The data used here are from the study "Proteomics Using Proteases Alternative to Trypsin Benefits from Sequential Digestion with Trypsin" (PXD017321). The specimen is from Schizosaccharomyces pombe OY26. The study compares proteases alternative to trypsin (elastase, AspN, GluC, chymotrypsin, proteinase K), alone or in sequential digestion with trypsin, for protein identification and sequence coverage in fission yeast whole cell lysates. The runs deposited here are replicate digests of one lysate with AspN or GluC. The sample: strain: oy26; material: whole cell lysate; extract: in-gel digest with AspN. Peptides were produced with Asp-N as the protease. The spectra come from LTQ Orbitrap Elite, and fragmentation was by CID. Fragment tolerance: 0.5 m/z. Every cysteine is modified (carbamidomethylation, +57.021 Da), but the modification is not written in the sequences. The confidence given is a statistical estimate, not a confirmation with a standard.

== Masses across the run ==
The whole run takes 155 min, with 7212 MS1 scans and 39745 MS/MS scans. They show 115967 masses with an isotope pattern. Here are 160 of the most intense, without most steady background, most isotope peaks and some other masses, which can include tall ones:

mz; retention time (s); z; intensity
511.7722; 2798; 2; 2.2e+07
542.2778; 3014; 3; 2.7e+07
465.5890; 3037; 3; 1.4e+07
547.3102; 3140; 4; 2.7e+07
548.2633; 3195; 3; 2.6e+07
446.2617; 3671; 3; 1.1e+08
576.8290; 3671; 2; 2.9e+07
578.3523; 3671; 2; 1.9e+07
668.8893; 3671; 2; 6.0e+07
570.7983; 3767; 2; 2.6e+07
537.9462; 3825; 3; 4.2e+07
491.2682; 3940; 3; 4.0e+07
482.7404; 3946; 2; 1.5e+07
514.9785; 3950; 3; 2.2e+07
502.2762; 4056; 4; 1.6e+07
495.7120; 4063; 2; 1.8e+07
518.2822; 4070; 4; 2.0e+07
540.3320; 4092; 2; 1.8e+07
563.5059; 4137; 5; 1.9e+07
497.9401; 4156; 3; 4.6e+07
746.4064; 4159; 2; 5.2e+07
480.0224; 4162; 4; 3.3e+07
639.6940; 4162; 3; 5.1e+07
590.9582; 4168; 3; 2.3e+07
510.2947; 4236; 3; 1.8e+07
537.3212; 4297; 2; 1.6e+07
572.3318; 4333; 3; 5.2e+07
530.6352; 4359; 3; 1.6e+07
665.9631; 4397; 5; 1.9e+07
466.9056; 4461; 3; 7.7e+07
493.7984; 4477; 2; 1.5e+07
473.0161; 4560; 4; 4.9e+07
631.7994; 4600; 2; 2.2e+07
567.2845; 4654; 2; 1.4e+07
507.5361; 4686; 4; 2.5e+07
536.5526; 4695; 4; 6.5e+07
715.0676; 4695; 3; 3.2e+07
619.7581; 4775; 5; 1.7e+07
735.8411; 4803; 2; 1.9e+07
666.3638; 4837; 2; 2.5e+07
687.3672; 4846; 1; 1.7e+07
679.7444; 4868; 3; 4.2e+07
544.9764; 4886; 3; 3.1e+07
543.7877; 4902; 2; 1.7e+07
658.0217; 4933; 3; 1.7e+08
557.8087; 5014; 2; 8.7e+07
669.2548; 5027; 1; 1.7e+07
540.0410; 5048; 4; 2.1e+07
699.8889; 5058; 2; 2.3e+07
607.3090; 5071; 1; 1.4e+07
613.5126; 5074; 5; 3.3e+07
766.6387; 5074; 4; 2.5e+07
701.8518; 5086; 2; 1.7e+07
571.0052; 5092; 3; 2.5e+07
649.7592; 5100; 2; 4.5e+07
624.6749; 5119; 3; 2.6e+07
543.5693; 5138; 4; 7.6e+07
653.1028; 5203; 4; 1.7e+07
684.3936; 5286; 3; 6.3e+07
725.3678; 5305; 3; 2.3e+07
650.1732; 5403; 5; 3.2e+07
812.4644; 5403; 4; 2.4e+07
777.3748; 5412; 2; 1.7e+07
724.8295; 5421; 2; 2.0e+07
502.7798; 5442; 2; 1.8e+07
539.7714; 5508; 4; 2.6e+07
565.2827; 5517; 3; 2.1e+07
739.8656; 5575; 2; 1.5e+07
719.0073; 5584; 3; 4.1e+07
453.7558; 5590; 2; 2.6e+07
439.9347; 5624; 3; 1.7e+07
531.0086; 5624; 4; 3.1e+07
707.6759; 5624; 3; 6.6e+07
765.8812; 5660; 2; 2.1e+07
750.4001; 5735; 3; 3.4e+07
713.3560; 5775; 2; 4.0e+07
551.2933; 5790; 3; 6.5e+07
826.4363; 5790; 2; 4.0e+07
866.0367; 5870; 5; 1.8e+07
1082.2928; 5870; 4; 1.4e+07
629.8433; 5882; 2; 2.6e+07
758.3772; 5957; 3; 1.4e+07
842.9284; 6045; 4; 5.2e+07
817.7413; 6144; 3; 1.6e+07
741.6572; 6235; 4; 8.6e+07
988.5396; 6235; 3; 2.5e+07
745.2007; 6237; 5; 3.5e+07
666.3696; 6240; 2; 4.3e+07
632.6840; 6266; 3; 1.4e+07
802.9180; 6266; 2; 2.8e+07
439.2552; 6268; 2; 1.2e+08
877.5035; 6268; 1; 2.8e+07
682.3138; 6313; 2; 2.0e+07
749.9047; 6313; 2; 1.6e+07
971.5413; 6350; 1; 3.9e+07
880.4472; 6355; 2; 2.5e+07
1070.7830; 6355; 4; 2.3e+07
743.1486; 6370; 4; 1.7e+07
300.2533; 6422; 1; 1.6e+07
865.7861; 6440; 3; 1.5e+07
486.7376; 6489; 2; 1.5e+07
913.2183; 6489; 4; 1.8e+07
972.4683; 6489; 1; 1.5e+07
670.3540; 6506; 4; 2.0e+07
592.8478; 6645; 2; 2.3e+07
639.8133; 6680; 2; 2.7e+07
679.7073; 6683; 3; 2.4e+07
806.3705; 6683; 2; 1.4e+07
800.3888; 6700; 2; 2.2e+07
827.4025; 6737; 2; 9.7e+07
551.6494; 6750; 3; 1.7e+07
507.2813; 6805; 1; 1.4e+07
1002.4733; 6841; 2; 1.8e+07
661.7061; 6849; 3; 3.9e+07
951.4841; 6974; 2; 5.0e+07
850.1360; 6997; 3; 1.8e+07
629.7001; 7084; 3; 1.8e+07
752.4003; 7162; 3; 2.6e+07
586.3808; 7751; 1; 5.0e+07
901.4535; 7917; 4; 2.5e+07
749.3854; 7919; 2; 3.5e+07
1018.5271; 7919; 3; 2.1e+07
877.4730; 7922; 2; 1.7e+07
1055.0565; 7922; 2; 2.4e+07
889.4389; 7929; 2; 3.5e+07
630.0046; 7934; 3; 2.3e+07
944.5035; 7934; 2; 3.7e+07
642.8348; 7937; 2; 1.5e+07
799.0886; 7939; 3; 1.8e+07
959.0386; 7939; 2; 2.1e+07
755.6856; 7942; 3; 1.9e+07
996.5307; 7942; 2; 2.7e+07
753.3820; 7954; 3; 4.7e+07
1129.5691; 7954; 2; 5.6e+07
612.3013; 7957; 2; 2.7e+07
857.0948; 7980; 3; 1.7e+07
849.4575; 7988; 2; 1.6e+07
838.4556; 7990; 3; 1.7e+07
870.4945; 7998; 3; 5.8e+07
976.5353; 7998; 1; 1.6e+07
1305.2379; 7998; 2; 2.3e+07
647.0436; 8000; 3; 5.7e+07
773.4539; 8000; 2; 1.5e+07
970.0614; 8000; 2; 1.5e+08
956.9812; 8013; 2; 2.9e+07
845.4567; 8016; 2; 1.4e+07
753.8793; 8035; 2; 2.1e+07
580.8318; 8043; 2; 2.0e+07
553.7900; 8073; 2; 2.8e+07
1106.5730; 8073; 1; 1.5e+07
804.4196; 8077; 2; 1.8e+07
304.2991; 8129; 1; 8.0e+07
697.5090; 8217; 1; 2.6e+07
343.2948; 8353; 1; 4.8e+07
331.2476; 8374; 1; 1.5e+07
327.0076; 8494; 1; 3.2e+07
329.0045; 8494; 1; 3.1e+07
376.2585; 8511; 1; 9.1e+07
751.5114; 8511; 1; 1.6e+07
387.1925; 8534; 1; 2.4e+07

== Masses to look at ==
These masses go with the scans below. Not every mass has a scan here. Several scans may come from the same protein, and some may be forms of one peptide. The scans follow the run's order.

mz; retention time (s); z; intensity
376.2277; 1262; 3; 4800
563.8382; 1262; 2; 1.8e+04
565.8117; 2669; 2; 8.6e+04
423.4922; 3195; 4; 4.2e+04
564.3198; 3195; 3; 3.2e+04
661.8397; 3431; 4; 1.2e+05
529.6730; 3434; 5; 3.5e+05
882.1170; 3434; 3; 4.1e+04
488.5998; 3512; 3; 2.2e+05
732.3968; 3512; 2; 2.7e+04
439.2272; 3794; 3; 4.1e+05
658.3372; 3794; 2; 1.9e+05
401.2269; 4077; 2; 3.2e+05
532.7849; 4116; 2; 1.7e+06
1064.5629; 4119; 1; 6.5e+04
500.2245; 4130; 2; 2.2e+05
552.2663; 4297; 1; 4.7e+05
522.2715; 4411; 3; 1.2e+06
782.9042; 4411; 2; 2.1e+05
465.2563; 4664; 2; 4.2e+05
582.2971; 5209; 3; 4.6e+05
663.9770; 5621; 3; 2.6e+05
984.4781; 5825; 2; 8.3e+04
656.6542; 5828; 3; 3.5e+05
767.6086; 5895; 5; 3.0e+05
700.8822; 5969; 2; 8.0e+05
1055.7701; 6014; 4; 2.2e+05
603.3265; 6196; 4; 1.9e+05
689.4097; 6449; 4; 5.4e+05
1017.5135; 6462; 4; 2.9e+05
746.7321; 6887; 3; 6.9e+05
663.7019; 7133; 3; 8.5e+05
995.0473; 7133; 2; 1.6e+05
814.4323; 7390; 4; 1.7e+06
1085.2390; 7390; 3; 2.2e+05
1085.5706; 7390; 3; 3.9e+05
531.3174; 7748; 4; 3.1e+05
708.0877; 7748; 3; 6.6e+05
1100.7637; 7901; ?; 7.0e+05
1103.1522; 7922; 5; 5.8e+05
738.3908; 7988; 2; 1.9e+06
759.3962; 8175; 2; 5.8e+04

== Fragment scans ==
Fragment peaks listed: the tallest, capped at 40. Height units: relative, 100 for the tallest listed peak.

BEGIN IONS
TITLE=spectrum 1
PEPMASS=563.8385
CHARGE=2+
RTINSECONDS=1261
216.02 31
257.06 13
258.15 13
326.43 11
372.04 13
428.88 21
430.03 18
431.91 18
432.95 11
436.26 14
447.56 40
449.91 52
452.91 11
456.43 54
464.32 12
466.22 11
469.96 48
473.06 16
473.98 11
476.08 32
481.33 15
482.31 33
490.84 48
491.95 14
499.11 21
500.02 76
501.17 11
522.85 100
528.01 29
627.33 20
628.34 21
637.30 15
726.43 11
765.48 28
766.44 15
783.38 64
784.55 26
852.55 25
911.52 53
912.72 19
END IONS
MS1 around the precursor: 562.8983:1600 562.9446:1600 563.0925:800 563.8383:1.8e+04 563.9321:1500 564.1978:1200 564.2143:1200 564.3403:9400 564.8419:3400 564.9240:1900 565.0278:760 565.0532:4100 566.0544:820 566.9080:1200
Matched peaks:
499.11 y4
627.33 y5
726.43 y6
783.38 y7
911.52 y8
456.43 y8++
216.02 b2
628.34 b6
852.55 b8
490.84 b9++
257.06 y2-H2O
784.55 y7 13C
912.72 y8 13C
Call: SKKGVKSHQK
Reliability: 99%

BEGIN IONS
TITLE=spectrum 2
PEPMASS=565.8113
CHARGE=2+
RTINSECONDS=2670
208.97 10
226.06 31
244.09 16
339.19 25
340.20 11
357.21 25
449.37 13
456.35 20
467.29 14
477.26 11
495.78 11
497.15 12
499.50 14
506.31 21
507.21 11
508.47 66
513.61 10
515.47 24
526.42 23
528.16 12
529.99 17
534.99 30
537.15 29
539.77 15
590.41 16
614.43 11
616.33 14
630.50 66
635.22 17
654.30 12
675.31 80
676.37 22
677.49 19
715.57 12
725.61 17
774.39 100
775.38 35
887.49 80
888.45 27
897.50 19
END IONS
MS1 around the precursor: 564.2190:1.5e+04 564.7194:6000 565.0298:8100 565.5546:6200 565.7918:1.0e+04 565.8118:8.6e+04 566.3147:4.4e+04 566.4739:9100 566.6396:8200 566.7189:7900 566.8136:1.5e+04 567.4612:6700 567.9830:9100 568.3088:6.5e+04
Matched peaks:
675.31 y6
774.39 y7
887.49 y8
508.47 y9++
244.09 b2
357.21 b3
456.35 b4
897.50 b8
449.37 b8++
506.31 b9++
226.06 b2-H2O
339.19 b3-H2O
676.37 y6 13C
775.38 y7 13C
888.45 y8 13C
Call: DKLVLRGDNT
Reliability: 99%

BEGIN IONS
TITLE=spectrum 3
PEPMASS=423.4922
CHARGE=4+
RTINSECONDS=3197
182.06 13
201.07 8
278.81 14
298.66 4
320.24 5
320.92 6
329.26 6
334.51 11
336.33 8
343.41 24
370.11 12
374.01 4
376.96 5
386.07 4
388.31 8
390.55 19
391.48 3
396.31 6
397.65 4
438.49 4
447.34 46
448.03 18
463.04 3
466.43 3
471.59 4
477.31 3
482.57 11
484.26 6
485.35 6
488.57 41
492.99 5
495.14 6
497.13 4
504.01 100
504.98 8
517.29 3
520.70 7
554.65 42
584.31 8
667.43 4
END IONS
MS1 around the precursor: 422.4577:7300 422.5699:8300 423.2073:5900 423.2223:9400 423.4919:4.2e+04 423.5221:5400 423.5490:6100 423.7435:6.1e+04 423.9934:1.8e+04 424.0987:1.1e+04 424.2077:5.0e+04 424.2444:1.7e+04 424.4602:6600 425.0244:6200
Matched peaks:
447.34 y7++
504.01 y8++
336.33 y8+++
554.65 y9++
370.11 y9+++
485.35 b4
584.31 b5
343.41 b6++
667.43 b6-H2O
201.07 a2
329.26 a3
488.57 y4 or y12+++
Call: DLKQVTLFEEGKRK
Reliability: 99%

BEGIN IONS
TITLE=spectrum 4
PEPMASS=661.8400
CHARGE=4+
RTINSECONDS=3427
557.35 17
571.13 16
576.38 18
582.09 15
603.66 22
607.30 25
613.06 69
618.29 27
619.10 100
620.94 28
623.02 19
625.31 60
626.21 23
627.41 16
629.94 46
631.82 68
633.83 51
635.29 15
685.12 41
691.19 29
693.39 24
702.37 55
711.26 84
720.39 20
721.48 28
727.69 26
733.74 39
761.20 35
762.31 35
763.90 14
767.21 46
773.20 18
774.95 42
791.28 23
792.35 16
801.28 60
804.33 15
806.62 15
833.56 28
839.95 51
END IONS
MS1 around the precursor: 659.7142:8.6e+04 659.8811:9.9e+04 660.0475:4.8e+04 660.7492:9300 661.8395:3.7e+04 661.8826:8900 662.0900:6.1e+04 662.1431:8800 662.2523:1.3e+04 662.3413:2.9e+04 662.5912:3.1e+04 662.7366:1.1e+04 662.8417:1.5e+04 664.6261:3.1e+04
Matched peaks:
711.26 y12++
774.95 y13++
791.28 b7
613.06 b11++
Call: (+42.01)-SSETKSEFGTKSAWLYNRTGKPK
Reliability: 90%

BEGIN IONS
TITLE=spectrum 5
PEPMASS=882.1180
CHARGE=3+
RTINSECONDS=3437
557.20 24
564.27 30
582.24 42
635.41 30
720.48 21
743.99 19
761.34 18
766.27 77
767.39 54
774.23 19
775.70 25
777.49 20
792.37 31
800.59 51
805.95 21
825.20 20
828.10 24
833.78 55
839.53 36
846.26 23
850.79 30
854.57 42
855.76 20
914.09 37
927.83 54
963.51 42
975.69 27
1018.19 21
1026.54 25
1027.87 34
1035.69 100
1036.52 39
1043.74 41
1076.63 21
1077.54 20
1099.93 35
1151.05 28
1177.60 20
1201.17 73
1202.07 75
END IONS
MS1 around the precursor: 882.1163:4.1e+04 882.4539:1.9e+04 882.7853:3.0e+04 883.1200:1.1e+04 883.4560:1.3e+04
Matched peaks:
800.59 y7
963.51 y8
1076.63 y9
927.83 y16++
1035.69 y18++
1099.93 y19++
1201.17 b21++
1026.54 y18-H2O++
557.20 b5-H2O
774.23 b7-NH3
Call: (+42.01)-SSETKSEFGTKSAWLYNRTGKPK
Reliability: 90%

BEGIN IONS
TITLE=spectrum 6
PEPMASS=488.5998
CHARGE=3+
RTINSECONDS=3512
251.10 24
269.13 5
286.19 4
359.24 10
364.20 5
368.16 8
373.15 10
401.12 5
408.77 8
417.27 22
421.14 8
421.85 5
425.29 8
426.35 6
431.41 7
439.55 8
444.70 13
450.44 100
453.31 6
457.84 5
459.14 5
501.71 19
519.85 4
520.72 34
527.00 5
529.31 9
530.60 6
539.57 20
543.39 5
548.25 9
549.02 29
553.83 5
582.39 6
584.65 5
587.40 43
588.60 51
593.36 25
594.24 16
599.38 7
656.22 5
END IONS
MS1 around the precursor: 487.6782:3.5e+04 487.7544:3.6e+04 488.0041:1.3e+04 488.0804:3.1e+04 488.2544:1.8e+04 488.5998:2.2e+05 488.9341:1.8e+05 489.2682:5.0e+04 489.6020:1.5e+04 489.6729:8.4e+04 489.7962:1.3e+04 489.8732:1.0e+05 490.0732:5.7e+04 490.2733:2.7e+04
Matched peaks:
359.24 y3
587.40 y5
529.31 y9++
593.36 y10++
450.44 y11+++
439.55 b7++
251.10 a2
Call: DYKKDNLVERLA
Reliability: 90%

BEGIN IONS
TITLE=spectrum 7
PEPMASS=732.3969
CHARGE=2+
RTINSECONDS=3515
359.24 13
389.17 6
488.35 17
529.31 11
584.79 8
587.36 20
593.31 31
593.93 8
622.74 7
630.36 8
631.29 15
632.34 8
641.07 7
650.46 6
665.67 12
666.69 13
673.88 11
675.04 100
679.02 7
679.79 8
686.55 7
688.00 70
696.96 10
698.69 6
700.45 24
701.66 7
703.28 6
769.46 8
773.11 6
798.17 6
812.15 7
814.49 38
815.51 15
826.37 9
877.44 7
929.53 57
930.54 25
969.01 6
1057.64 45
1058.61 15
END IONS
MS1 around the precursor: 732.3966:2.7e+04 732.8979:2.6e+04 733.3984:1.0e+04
The same neutral mass as scan 6, at another charge and at about the same time. Shared peaks include that scan's y3, y5, y9++ and y10++.
Matched peaks:
359.24 y3
488.35 y4
587.36 y5
700.45 y6
814.49 y7
929.53 y8
1057.64 y9
529.31 y9++
593.31 y10++
675.04 y11++
650.46 b5
877.44 b7
688.00 b11++
389.17 b3-H2O
815.51 y7 13C
930.54 y8 13C
1058.61 y9 13C
Call: DYKKDNLVERLA
Reliability: 99%

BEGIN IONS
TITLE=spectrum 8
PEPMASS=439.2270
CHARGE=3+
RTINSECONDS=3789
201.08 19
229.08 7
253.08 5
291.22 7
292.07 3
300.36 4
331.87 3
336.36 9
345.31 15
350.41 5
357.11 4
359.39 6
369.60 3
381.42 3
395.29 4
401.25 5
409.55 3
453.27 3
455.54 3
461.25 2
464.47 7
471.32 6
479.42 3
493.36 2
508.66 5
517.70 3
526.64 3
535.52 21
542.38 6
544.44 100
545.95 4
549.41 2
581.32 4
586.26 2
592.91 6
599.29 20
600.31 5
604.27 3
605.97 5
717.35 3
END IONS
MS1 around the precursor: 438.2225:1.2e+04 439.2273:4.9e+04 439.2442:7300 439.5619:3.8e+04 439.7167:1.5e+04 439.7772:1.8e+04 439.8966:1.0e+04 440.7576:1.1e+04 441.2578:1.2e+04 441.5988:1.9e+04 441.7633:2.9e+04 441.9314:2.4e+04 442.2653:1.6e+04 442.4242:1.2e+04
Matched peaks:
471.32 y4
599.29 y6
544.44 y10++
229.08 b2
604.27 b5
717.35 b6
453.27 y4-H2O
535.52 y10-H2O++
586.26 b5-H2O
201.08 a2
600.31 y6 13C
Call: DLCKSLGATHTL
Reliability: 99%

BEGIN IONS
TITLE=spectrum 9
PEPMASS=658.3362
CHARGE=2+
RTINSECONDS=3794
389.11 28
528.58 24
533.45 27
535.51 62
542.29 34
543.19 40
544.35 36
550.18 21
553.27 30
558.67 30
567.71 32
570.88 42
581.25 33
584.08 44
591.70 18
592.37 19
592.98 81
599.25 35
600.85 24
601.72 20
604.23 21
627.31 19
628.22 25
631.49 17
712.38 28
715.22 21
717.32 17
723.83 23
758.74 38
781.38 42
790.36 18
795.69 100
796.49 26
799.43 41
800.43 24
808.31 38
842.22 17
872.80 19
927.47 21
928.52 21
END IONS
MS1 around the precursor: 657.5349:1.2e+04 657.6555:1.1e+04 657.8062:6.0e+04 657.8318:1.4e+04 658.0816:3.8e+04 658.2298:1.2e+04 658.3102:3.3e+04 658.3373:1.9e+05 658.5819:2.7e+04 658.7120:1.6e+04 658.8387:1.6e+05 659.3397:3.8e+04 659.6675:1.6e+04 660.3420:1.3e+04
The same neutral mass as scan 8, in a different charge state and at about the same time. Recurring here: scan 8's b5, b6 and y6.
Matched peaks:
542.29 y5
599.25 y6
712.38 y7
799.43 y8
927.47 y9
600.85 y11++
389.11 b3
604.23 b5
717.32 b6
592.98 b11++
928.52 b9-H2O
800.43 y8 13C
Call: DLCKSLGATHTL
Reliability: 99%

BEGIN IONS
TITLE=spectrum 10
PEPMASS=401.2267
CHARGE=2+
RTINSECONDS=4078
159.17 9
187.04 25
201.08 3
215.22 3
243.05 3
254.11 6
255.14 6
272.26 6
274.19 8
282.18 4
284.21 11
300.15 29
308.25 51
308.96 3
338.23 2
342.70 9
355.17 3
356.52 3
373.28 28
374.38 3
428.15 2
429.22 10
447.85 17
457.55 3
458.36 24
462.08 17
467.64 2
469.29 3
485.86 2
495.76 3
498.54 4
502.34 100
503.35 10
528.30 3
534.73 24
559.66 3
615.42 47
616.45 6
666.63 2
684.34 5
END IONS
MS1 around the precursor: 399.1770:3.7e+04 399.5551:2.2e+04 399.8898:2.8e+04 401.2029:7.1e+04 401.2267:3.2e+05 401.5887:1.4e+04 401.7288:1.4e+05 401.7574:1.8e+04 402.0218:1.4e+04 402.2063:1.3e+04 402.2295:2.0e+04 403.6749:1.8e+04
Matched peaks:
274.19 y2
373.28 y3
502.34 y4
615.42 y5
308.25 y5++
187.04 b2
300.15 b3
429.22 b4
528.30 b5
684.34 b6
342.70 b6++
355.17 y3-H2O
282.18 b3-H2O
159.17 a2
272.26 a3
374.38 y3 13C
503.35 y4 13C
616.45 y5 13C
Call: DAIEVRV
Reliability: 99%

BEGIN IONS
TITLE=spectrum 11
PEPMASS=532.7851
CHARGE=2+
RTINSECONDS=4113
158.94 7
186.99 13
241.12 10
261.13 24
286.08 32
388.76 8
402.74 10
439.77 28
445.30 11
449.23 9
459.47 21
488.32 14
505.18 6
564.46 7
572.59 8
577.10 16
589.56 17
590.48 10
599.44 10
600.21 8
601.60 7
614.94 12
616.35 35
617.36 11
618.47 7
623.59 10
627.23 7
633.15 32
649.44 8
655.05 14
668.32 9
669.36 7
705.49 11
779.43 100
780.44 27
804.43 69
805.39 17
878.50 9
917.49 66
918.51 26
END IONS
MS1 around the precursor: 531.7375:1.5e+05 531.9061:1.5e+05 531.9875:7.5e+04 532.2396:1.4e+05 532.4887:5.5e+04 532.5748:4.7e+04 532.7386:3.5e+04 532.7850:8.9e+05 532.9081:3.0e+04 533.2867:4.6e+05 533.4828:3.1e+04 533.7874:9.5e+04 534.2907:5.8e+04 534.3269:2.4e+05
Matched peaks:
261.13 y2
488.32 y4
616.35 y5
779.43 y6
878.50 y7
439.77 y7++
186.99 b2
286.08 b3
449.23 b4
577.10 b5
705.49 b6
804.43 b7
402.74 b7++
917.49 b8
459.47 b8++
158.94 a2
617.36 y5 13C
780.44 y6 13C
805.39 b7 13C
918.51 b8 13C
Call: DAVYQKVIE
Reliability: 99%

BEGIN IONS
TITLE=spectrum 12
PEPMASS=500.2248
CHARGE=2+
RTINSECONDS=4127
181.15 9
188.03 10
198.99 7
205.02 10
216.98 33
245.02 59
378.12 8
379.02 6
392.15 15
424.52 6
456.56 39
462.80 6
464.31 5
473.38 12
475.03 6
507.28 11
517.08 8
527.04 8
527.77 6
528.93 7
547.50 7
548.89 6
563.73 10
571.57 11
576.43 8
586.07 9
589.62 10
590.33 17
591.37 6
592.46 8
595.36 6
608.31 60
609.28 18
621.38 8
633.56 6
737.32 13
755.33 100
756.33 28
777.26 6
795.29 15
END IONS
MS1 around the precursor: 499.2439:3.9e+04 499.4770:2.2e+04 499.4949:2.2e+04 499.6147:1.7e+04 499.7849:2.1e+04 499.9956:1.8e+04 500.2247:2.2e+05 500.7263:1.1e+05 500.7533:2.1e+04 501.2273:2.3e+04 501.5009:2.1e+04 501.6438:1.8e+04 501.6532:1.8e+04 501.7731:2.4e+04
Matched peaks:
205.02 y1
507.28 y4
608.31 y5
755.33 y6
378.12 y6++
245.02 b2
392.15 b3
621.38 b5
795.29 b7
188.03 y1-NH3
590.33 y5-H2O
737.32 y6-H2O
777.26 b7-H2O
216.98 a2
591.37 y5-H2O 13C
609.28 y5 13C
756.33 y6 13C
Call: DEFTKSSW
Reliability: 99%

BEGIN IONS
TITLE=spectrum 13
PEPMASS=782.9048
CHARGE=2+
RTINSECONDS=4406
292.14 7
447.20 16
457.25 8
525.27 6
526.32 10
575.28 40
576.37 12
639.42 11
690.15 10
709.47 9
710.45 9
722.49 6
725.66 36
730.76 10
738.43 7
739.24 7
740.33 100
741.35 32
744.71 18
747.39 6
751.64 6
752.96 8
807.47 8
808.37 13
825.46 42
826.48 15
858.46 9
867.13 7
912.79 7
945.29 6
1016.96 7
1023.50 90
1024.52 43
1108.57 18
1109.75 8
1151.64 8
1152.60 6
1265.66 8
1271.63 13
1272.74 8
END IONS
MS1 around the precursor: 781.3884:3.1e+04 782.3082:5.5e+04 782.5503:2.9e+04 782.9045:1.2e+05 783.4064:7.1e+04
Matched peaks:
457.25 y3
740.33 y6
1023.50 y9
1151.64 y10
1265.66 y11
690.15 y12++
725.66 y13++
639.42 b6
825.46 b8
1108.57 b11
1271.63 b12
722.49 y6-H2O
525.27 b5-NH3
807.47 b8-H2O
808.37 b8-NH3
741.35 y6 13C
826.48 b8 13C
1024.52 y9 13C
1109.75 b11 13C
1152.60 y10 13C
1272.74 b12 13C
Call: DALNKPSVPGEYKF
Reliability: 99%

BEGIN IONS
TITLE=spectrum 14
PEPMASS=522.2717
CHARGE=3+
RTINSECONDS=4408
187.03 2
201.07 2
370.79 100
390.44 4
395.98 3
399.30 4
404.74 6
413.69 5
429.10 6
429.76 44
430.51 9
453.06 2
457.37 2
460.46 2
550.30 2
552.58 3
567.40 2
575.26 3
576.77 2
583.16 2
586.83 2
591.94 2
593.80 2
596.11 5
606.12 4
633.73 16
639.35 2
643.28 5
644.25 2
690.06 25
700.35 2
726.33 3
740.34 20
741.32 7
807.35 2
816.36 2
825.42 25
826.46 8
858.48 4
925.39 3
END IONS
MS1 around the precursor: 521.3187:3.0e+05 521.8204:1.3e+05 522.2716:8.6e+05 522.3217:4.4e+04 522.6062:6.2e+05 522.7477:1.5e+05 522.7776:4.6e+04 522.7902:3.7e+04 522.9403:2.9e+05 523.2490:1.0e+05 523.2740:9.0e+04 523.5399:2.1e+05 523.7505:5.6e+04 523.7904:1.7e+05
The same neutral mass as scan 13, in a different charge state and at about the same time. Shared peaks include that scan's b6, b8, y6 and y12++.
Matched peaks:
643.28 y5
740.34 y6
370.79 y6++
633.73 y11++
690.06 y12++
187.03 b2
639.35 b6
726.33 b7
825.42 b8
644.25 y5 13C
741.32 y6 13C
826.46 b8 13C
Call: DALNKPSVPGEYKF
Reliability: 99%

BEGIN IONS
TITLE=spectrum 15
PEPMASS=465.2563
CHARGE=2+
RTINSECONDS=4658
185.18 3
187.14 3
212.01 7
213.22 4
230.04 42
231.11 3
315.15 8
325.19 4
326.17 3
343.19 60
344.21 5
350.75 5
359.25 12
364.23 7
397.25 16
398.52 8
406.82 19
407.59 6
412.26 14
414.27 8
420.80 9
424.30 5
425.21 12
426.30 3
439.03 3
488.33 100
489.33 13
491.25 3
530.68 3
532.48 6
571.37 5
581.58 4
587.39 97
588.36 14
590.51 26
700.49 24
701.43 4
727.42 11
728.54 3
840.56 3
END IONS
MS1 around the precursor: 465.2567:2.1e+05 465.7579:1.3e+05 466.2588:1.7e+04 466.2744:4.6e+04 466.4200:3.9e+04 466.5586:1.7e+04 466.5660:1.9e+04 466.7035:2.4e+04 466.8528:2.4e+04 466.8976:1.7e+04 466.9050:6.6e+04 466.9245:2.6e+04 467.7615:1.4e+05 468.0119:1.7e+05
Compared with scan 7, this peptide measures about 534.28 Da lighter. Shared peaks include that scan's y3, y4, y5 and y6. Shifted by that mass, divided by the ion's charge: scan 7's b7 to 343.19 (b3 here), b11++ to 420.80 (b7++ here).
Matched peaks:
359.25 y3
488.33 y4
587.39 y5
700.49 y6
350.75 y6++
230.04 b2
343.19 b3
571.37 b5
727.42 b6
840.56 b7
420.80 b7++
185.18 y2-H2O
212.01 b2-H2O
325.19 b3-H2O
424.30 b4-H2O
425.21 b4-NH3
315.15 a3
414.27 a4
426.30 b4-NH3 13C
489.33 y4 13C
588.36 y5 13C
701.43 y6 13C
728.54 b6 13C
Call: DNLVERLA
Reliability: 99%

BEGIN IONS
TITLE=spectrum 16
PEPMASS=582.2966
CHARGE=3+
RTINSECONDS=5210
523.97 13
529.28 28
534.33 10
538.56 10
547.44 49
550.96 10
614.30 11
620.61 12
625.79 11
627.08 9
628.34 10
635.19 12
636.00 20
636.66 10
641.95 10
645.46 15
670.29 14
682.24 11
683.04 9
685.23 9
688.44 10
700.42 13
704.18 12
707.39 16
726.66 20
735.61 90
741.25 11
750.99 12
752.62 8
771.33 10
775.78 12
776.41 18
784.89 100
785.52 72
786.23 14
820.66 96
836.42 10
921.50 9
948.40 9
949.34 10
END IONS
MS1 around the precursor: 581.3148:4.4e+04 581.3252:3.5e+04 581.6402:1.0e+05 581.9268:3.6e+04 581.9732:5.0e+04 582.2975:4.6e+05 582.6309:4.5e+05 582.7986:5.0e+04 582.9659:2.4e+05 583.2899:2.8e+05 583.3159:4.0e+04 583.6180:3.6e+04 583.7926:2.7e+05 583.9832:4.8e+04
Matched peaks:
688.44 y7
529.28 b9++
735.61 b13++
784.89 b14++
820.66 b15++
547.44 b15+++
Call: DMAYKPLHTPLMAVAS
Reliability: 90%

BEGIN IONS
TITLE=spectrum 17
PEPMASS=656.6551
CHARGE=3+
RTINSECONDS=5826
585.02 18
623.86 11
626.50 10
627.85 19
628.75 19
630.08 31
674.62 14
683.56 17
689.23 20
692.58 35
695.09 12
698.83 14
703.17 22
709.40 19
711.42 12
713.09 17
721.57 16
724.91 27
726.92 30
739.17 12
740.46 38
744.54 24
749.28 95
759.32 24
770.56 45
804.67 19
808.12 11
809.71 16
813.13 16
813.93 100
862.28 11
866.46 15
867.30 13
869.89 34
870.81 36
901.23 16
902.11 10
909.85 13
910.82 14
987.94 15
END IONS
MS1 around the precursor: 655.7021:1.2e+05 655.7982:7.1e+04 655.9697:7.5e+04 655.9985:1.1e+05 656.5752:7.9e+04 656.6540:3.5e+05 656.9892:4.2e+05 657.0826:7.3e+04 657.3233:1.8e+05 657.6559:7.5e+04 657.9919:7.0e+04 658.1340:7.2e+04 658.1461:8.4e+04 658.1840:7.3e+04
Matched peaks:
721.57 y6
627.85 y10++
692.58 y11++
749.28 y12++
869.89 y14++
809.71 b13++
866.46 b14++
Call: DNLELEEFRTRITNSM
Reliability: 99%

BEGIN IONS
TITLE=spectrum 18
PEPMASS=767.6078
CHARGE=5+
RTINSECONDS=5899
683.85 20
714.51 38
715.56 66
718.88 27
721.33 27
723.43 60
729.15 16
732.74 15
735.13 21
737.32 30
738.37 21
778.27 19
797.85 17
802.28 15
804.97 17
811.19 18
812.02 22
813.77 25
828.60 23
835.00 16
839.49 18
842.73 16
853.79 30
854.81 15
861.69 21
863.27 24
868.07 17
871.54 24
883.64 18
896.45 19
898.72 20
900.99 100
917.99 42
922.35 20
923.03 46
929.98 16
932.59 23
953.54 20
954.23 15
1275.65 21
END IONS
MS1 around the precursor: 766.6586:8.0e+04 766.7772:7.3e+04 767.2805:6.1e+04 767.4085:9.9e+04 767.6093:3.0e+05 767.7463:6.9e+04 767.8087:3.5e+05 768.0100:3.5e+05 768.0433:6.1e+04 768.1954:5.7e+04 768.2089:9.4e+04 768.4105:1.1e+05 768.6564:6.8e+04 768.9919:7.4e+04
Matched peaks:
839.49 y7
813.77 y13++
863.27 y14++
811.19 y21+++
715.56 b6
828.60 b7
1275.65 b11
953.54 b25+++
Call: DESRNLLSNFVKEGGIVLHVHRNLEHIKSYLSE via the M+1 peak
Reliability: 75%
Lower-ranked matches: something unlisted (25%)

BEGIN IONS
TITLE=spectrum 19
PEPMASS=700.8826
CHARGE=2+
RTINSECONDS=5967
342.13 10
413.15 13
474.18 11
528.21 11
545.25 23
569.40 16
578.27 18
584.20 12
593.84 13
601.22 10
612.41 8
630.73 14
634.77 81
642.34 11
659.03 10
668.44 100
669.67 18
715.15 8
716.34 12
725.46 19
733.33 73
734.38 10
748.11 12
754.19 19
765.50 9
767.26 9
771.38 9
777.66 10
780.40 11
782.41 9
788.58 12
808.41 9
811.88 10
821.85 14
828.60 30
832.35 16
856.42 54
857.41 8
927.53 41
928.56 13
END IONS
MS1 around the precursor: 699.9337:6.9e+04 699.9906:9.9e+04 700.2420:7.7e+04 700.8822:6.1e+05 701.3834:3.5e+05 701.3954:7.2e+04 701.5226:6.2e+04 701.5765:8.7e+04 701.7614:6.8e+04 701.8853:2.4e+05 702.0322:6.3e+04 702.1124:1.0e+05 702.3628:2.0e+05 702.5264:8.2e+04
Matched peaks:
474.18 y4
545.25 y5
733.33 y7
832.35 y8
593.84 y11++
569.40 b5
668.44 b6
725.46 b7
856.42 b8
927.53 b9
634.77 b12++
342.13 y3-H2O
528.21 y5-NH3
716.34 y7-NH3
734.38 y7 13C
857.41 b8 13C
928.56 b9 13C
Call: DVIKLVGMANNLN
Reliability: 99%

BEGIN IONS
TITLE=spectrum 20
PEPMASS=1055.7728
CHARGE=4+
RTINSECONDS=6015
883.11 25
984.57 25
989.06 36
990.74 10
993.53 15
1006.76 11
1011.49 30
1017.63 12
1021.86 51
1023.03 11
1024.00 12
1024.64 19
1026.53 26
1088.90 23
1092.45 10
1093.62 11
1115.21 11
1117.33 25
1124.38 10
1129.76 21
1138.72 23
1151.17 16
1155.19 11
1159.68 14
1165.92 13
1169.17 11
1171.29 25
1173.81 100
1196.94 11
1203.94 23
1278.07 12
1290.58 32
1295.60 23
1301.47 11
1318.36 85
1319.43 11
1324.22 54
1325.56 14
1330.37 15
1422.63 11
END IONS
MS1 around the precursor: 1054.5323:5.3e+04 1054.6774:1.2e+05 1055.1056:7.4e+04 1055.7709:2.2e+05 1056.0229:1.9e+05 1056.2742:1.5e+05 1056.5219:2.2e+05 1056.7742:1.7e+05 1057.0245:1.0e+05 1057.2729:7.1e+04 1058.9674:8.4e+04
Matched peaks:
1024.64 b19++
1088.90 b20++
1117.33 b21++
1278.07 b24++
1290.58 b36+++
1324.22 b37+++
Call: DVLRPMGCTVEQTATSTTVQGPPKGTLKPLESIDMETMT
Reliability: 90%

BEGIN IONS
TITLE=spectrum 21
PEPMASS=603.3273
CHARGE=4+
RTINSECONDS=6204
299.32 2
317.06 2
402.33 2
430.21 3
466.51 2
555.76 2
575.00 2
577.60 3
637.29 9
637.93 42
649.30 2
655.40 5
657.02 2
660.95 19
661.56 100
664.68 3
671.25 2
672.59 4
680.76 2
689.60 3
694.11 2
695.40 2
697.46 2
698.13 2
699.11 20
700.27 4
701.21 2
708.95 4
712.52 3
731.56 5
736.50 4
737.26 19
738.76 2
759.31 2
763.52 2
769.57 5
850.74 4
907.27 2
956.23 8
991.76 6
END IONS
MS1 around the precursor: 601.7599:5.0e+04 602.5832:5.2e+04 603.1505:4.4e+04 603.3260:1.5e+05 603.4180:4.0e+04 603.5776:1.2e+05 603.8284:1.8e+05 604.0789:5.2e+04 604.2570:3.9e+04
Matched peaks:
736.50 y6
712.52 y12++
850.74 y14++
637.29 y16+++
660.95 y17+++
699.11 y18+++
317.06 b3
430.21 b4
Call: DSNIAPLYLEKIESTFNKSIK
Reliability: 90%

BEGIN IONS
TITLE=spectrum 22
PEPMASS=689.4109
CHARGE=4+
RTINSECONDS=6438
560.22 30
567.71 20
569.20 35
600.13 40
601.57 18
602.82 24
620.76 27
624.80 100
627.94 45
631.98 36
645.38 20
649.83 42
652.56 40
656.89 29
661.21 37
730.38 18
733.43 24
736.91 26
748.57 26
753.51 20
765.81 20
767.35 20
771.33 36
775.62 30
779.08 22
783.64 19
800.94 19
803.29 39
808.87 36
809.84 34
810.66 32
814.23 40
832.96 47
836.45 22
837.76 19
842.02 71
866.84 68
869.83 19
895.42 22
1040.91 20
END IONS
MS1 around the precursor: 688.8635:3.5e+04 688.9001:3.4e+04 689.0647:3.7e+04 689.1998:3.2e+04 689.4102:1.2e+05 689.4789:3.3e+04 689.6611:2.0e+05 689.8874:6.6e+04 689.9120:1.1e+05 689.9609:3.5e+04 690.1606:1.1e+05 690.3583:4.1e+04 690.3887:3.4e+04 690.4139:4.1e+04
Matched peaks:
560.22 y5
753.51 y13++
866.84 y15++
771.33 y20+++
767.35 b7
895.42 b8
569.20 b10++
775.62 b20+++
Call: DSIKPLLQKIILSSIRTKCEVVTL
Reliability: 90%

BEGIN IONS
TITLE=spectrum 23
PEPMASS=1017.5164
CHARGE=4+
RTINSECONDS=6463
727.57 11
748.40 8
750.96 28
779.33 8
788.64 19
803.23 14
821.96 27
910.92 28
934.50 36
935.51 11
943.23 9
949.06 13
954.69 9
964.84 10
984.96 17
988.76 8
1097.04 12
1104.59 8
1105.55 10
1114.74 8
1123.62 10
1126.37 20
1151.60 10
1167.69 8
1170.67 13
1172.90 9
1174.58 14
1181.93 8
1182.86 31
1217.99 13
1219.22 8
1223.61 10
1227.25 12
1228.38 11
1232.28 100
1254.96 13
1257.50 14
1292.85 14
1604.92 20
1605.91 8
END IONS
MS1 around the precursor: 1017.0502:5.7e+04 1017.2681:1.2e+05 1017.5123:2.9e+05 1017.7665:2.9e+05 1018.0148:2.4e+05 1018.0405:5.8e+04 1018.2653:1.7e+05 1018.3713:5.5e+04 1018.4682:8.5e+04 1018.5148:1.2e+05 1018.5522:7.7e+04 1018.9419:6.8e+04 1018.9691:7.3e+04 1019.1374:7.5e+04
Matched peaks: none made
Call: unassigned

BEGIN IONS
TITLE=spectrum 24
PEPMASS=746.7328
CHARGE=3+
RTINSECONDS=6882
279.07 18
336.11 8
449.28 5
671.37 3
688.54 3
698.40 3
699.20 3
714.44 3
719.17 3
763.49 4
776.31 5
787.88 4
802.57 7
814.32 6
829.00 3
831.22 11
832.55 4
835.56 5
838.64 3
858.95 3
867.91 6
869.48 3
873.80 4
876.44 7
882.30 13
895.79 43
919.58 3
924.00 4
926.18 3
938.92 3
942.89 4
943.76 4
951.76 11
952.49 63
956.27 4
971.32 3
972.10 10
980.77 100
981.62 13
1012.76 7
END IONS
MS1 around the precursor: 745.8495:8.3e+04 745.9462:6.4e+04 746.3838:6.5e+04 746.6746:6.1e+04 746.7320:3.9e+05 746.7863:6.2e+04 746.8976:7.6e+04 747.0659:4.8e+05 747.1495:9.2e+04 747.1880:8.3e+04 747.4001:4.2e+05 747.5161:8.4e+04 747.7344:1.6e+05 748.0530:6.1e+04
Matched peaks:
279.07 y2
336.11 y3
449.28 y4
1012.76 y18++
831.22 b15++
895.79 b16++
952.49 b17++
980.77 b18++
Call: DVLYLEKGLHIPNPAELGPY
Reliability: 90%

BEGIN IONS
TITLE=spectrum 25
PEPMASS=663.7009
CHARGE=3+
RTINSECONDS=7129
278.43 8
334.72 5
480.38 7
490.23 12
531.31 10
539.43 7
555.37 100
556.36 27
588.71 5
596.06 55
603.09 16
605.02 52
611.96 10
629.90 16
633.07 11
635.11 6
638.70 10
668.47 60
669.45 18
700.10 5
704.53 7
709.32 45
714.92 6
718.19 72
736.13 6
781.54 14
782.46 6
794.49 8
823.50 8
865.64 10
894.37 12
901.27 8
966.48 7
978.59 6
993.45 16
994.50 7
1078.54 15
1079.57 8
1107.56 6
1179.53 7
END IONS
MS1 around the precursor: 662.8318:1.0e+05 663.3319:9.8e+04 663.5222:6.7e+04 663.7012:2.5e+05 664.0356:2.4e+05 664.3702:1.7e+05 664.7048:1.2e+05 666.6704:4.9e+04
Matched peaks:
555.37 y5
278.43 y5++
668.47 y6
334.72 y6++
781.54 y7
894.37 b8
993.45 b9
1107.56 b10
605.02 b11++
718.19 b13++
901.27 b16++
638.70 b17+++
865.64 y8-NH3
978.59 y9-H2O
539.43 y10-H2O++
596.06 b11-H2O++
490.23 y9-NH3++ or y9-H2O++
709.32 b13-NH3++ or b13-H2O++
556.36 y5 13C
669.45 y6 13C
782.46 y7 13C
994.50 b9 13C
Call: DEARFFGAVNTIIPIRIG
Reliability: 99%

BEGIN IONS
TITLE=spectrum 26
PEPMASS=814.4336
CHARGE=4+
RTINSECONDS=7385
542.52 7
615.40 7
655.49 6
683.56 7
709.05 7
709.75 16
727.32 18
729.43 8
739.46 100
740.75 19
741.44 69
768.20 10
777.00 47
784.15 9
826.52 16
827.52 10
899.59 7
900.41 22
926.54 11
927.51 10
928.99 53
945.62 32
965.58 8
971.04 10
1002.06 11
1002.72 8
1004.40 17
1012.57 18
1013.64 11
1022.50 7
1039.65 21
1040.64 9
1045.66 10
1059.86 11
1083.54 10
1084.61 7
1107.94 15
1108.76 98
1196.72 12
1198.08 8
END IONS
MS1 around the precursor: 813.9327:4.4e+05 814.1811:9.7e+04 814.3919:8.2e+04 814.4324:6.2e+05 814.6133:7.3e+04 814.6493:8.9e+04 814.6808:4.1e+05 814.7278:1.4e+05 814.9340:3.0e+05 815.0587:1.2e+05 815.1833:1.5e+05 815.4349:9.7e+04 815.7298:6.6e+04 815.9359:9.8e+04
Matched peaks:
655.49 y5
729.43 y12++
928.99 y17++
1002.06 y18++
1059.86 y19++
1107.94 y20++
739.46 y20+++
777.00 y21+++
971.04 y26+++
926.54 b8
1039.65 b9
965.58 y8-H2O
1022.50 b9-NH3
1045.66 b20-H2O++
900.41 y16++ or b25+++
1040.64 b9 13C
Call: DEVQKVLNLPDFGGANVTIPYKLSVMKFM via the M+1 peak
Reliability: 80%
Lower-ranked matches: DEVQKVLNLPDFGGAN(+0.98)VTIPYKLSVMKFM (10%)

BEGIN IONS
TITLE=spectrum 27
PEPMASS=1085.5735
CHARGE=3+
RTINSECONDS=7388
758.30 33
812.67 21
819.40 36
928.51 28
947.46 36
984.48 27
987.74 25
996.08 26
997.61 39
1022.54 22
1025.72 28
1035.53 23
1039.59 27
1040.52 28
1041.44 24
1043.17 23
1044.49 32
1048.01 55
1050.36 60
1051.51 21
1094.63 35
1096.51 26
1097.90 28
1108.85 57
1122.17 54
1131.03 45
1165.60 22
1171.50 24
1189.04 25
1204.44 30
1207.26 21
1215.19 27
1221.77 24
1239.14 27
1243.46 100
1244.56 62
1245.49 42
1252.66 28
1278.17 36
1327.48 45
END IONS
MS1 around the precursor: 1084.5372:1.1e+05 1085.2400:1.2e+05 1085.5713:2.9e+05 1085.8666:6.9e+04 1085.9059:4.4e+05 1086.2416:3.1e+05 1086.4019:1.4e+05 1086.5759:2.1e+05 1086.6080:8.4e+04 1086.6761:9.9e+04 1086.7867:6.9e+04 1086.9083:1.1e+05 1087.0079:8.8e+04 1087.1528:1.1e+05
Matched peaks:
1243.46 y10
1221.77 y22++
1278.17 y23++
1327.48 y24++
1039.59 b9
1022.54 b9-NH3
928.51 y17++ or y25+++
1244.56 y10 13C
Call: DEVQKVLNLPDFGGANVTIPYKLSVMKFM via the M+1 peak
Reliability: 60%
Lower-ranked matches: something unlisted (40%)

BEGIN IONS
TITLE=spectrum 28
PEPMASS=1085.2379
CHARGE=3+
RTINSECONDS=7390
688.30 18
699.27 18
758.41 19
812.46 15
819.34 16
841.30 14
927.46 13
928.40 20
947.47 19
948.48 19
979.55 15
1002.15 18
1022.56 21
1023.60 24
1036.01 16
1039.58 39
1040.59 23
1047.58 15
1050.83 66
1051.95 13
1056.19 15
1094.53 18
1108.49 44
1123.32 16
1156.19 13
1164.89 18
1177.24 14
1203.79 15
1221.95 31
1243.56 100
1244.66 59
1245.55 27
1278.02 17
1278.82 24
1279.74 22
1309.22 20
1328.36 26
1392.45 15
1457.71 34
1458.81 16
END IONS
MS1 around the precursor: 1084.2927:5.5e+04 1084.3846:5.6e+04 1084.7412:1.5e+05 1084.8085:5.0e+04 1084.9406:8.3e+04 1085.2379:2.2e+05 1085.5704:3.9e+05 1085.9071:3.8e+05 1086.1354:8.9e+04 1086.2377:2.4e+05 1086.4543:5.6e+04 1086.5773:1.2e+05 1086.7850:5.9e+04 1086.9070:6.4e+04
Matched peaks:
1243.56 y10
1457.71 y12
1002.15 y18++
1108.49 y20++
1164.89 y21++
1221.95 y22++
1278.02 y23++
699.27 b6
812.46 b7
1039.58 b9
1022.56 b9-NH3
928.40 y17++ or y25+++
1040.59 b9 13C
1244.66 y10 13C
1458.81 y12 13C
Call: DEVQKVLNLPDFGGANVTIPYKLSVMKFM
Reliability: 90%

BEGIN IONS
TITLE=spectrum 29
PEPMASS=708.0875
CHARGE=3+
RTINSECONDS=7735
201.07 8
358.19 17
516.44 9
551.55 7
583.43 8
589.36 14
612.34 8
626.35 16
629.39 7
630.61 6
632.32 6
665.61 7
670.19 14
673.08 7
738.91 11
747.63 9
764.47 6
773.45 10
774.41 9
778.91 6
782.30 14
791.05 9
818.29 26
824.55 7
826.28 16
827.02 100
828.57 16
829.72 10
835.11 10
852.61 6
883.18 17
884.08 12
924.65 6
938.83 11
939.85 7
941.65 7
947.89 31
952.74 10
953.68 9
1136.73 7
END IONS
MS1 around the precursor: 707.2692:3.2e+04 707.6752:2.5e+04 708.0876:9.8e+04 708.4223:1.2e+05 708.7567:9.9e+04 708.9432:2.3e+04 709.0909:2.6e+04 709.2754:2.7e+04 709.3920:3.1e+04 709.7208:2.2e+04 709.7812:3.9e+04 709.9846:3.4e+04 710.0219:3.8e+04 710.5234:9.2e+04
Matched peaks:
516.44 y5
629.39 y6
828.57 y8
941.65 y9
551.55 y16+++
883.18 y17++
589.36 y17+++
947.89 y18++
632.32 y18+++
670.19 y19+++
358.19 b3
747.63 b14++
612.34 y6-NH3
938.83 y18-H2O++
738.91 b14-NH3++ or b14-H2O++
829.72 y8 13C
Call: DIELPEKVASVIKALLANKA
Reliability: 90%

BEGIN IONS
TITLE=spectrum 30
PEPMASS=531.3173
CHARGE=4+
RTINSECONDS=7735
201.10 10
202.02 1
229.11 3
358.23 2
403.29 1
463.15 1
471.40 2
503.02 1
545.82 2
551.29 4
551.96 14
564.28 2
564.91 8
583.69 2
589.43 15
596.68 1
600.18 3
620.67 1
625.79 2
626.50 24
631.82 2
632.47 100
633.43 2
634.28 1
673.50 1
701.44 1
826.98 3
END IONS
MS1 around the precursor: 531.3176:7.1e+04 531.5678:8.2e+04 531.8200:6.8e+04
Matched peaks:
564.28 y11++
600.18 y12++
826.98 y16++
589.43 y17+++
632.47 y18+++
229.11 b2
201.10 a2 or y2-NH3
626.50 y18-H2O+++ or y18-NH3+++
Call: DIELPEKVASVIKALLANKA
Reliability: 90%

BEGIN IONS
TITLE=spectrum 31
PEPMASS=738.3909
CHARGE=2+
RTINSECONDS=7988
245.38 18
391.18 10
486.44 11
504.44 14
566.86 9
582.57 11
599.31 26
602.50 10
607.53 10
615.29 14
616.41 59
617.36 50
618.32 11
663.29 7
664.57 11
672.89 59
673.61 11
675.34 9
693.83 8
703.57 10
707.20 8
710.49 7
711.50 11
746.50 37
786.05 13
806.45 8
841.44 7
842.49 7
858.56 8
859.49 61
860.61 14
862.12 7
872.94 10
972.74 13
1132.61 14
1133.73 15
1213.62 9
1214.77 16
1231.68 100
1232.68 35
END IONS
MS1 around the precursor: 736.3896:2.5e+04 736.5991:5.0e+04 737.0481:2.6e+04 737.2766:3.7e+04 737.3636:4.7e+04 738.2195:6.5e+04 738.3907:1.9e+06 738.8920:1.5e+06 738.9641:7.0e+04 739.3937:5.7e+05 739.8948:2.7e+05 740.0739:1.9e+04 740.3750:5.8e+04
Matched peaks:
245.38 y2
616.41 y6
859.49 y8
972.74 y9
391.18 b3
504.44 b4
746.50 b6
1132.61 b10
1231.68 b11
841.44 y8-H2O
486.44 b4-H2O
599.31 b5-H2O
1213.62 b11-H2O or y11
860.61 y8 13C
1232.68 b11 13C
Call: DFQLLENNSAVLL
Reliability: 99%

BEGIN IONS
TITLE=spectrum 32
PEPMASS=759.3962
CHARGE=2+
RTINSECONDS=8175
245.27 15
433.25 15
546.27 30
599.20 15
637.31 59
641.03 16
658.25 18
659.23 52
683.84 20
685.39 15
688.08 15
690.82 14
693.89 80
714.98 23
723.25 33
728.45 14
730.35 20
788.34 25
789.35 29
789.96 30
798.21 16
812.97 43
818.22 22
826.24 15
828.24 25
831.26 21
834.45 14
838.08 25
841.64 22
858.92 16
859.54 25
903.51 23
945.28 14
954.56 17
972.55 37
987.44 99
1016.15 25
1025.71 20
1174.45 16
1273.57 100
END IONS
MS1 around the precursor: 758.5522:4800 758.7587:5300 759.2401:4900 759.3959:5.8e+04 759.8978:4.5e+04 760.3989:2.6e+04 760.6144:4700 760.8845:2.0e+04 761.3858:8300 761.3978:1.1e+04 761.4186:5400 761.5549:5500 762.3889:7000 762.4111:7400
Compared with scan 31, this peptide measures about 42.01 Da heavier. Shared peaks include scan 31's y2, y8 and y9. Shifted by that mass: scan 31's b3 to 433.25, b4 to 546.27, b6 to 788.34, b10 to 1174.45, b11 to 1273.57.
Matched peaks:
245.27 y2
730.35 y7
859.54 y8
972.55 y9
433.25 b3
546.27 b4
659.23 b5
788.34 b6
1174.45 b10
1273.57 b11
954.56 y9-H2O
Call: (+42.01)-DFQLLENNSAVLL
Reliability: 85%
Lower-ranked matches: something unlisted (15%)

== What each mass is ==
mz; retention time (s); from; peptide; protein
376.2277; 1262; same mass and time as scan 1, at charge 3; SKKGVKSHQK; stt3
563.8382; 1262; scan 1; SKKGVKSHQK; stt3
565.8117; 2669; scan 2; DKLVLRGDNT; aro1
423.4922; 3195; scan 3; DLKQVTLFEEGKRK; stt3
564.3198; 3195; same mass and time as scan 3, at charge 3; DLKQVTLFEEGKRK; stt3
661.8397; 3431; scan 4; (+42.01)-SSETKSEFGTKSAWLYNRTGKPK; SPBC16A3.02c
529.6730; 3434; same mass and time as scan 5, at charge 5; (+42.01)-SSETKSEFGTKSAWLYNRTGKPK; SPBC16A3.02c
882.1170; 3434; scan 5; (+42.01)-SSETKSEFGTKSAWLYNRTGKPK; SPBC16A3.02c
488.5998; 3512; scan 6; DYKKDNLVERLA; SPBC16A3.02c
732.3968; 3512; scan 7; DYKKDNLVERLA; SPBC16A3.02c
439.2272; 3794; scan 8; DLCKSLGATHTL; SPBC16A3.02c
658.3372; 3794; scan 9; DLCKSLGATHTL; SPBC16A3.02c
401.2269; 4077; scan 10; DAIEVRV; aro1
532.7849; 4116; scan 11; DAVYQKVIE; aro1
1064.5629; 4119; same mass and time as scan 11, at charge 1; DAVYQKVIE; aro1
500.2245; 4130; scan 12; DEFTKSSW; aro1
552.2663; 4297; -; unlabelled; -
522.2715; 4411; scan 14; DALNKPSVPGEYKF; aro1
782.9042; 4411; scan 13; DALNKPSVPGEYKF; aro1
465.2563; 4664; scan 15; DNLVERLA; SPBC16A3.02c
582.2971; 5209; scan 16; DMAYKPLHTPLMAVAS; aro1
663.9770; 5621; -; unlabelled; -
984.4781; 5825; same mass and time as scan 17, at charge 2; DNLELEEFRTRITNSM; aro1
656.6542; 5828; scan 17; DNLELEEFRTRITNSM; aro1
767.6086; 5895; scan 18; DESRNLLSNFVKEGGIVLHVHRNLEHIKSYLSE via the M+1 peak (uncertain); aro1, if the peptide is right
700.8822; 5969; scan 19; DVIKLVGMANNLN; aro1
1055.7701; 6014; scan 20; DVLRPMGCTVEQTATSTTVQGPPKGTLKPLESIDMETMT; aro1
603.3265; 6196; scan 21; DSNIAPLYLEKIESTFNKSIK; aro1
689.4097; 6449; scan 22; DSIKPLLQKIILSSIRTKCEVVTL; aro1
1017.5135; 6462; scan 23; unlabelled; -
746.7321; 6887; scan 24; DVLYLEKGLHIPNPAELGPY; SPBC16A3.02c
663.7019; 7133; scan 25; DEARFFGAVNTIIPIRIG; aro1
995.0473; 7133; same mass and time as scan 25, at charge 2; DEARFFGAVNTIIPIRIG; aro1
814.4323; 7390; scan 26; DEVQKVLNLPDFGGANVTIPYKLSVMKFM via the M+1 peak (uncertain); aro1
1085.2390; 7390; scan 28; DEVQKVLNLPDFGGANVTIPYKLSVMKFM; aro1
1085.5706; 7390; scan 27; DEVQKVLNLPDFGGANVTIPYKLSVMKFM via the M+1 peak (uncertain); aro1, if the peptide is right
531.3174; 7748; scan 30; DIELPEKVASVIKALLANKA; aro1
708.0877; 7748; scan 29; DIELPEKVASVIKALLANKA; aro1
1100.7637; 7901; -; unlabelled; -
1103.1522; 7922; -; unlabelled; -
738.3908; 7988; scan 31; DFQLLENNSAVLL; aro1
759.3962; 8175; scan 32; (+42.01)-DFQLLENNSAVLL; aro1

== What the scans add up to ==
- Scans 1 and 3: 2 peptides of Dolichyl-diphosphooligosaccharide--protein glycosyltransferase subunit stt3 (stt3, O94335). These scans cover residues 9-18 and 724-737 of its 752 residues.
- Scans 2, 10, 11, 12, 13, 14, 16, 17, 19, 20, 21, 22, 25, 26, 28, 29, 30, 31 and 32: 15 peptides of Pentafunctional AROM polypeptide (aro1, Q9P7R0). These scans cover residues 46-66, 206-256, 398-405, 680-718, 1079-1085, 1208-1236, 1334-1362, 1367-1394, 1492-1511, 1518-1533 and 1565-1573 of its 1573 residues. Scans 18 and 27 may belong here too.
- Scans 4, 5, 6, 7, 8, 9, 15 and 24: 5 peptides of Zinc-type alcohol dehydrogenase-like protein C16A3.02c (SPBC16A3.02c, O42909). These scans cover residues 2-44 and 203-226 of its 347 residues.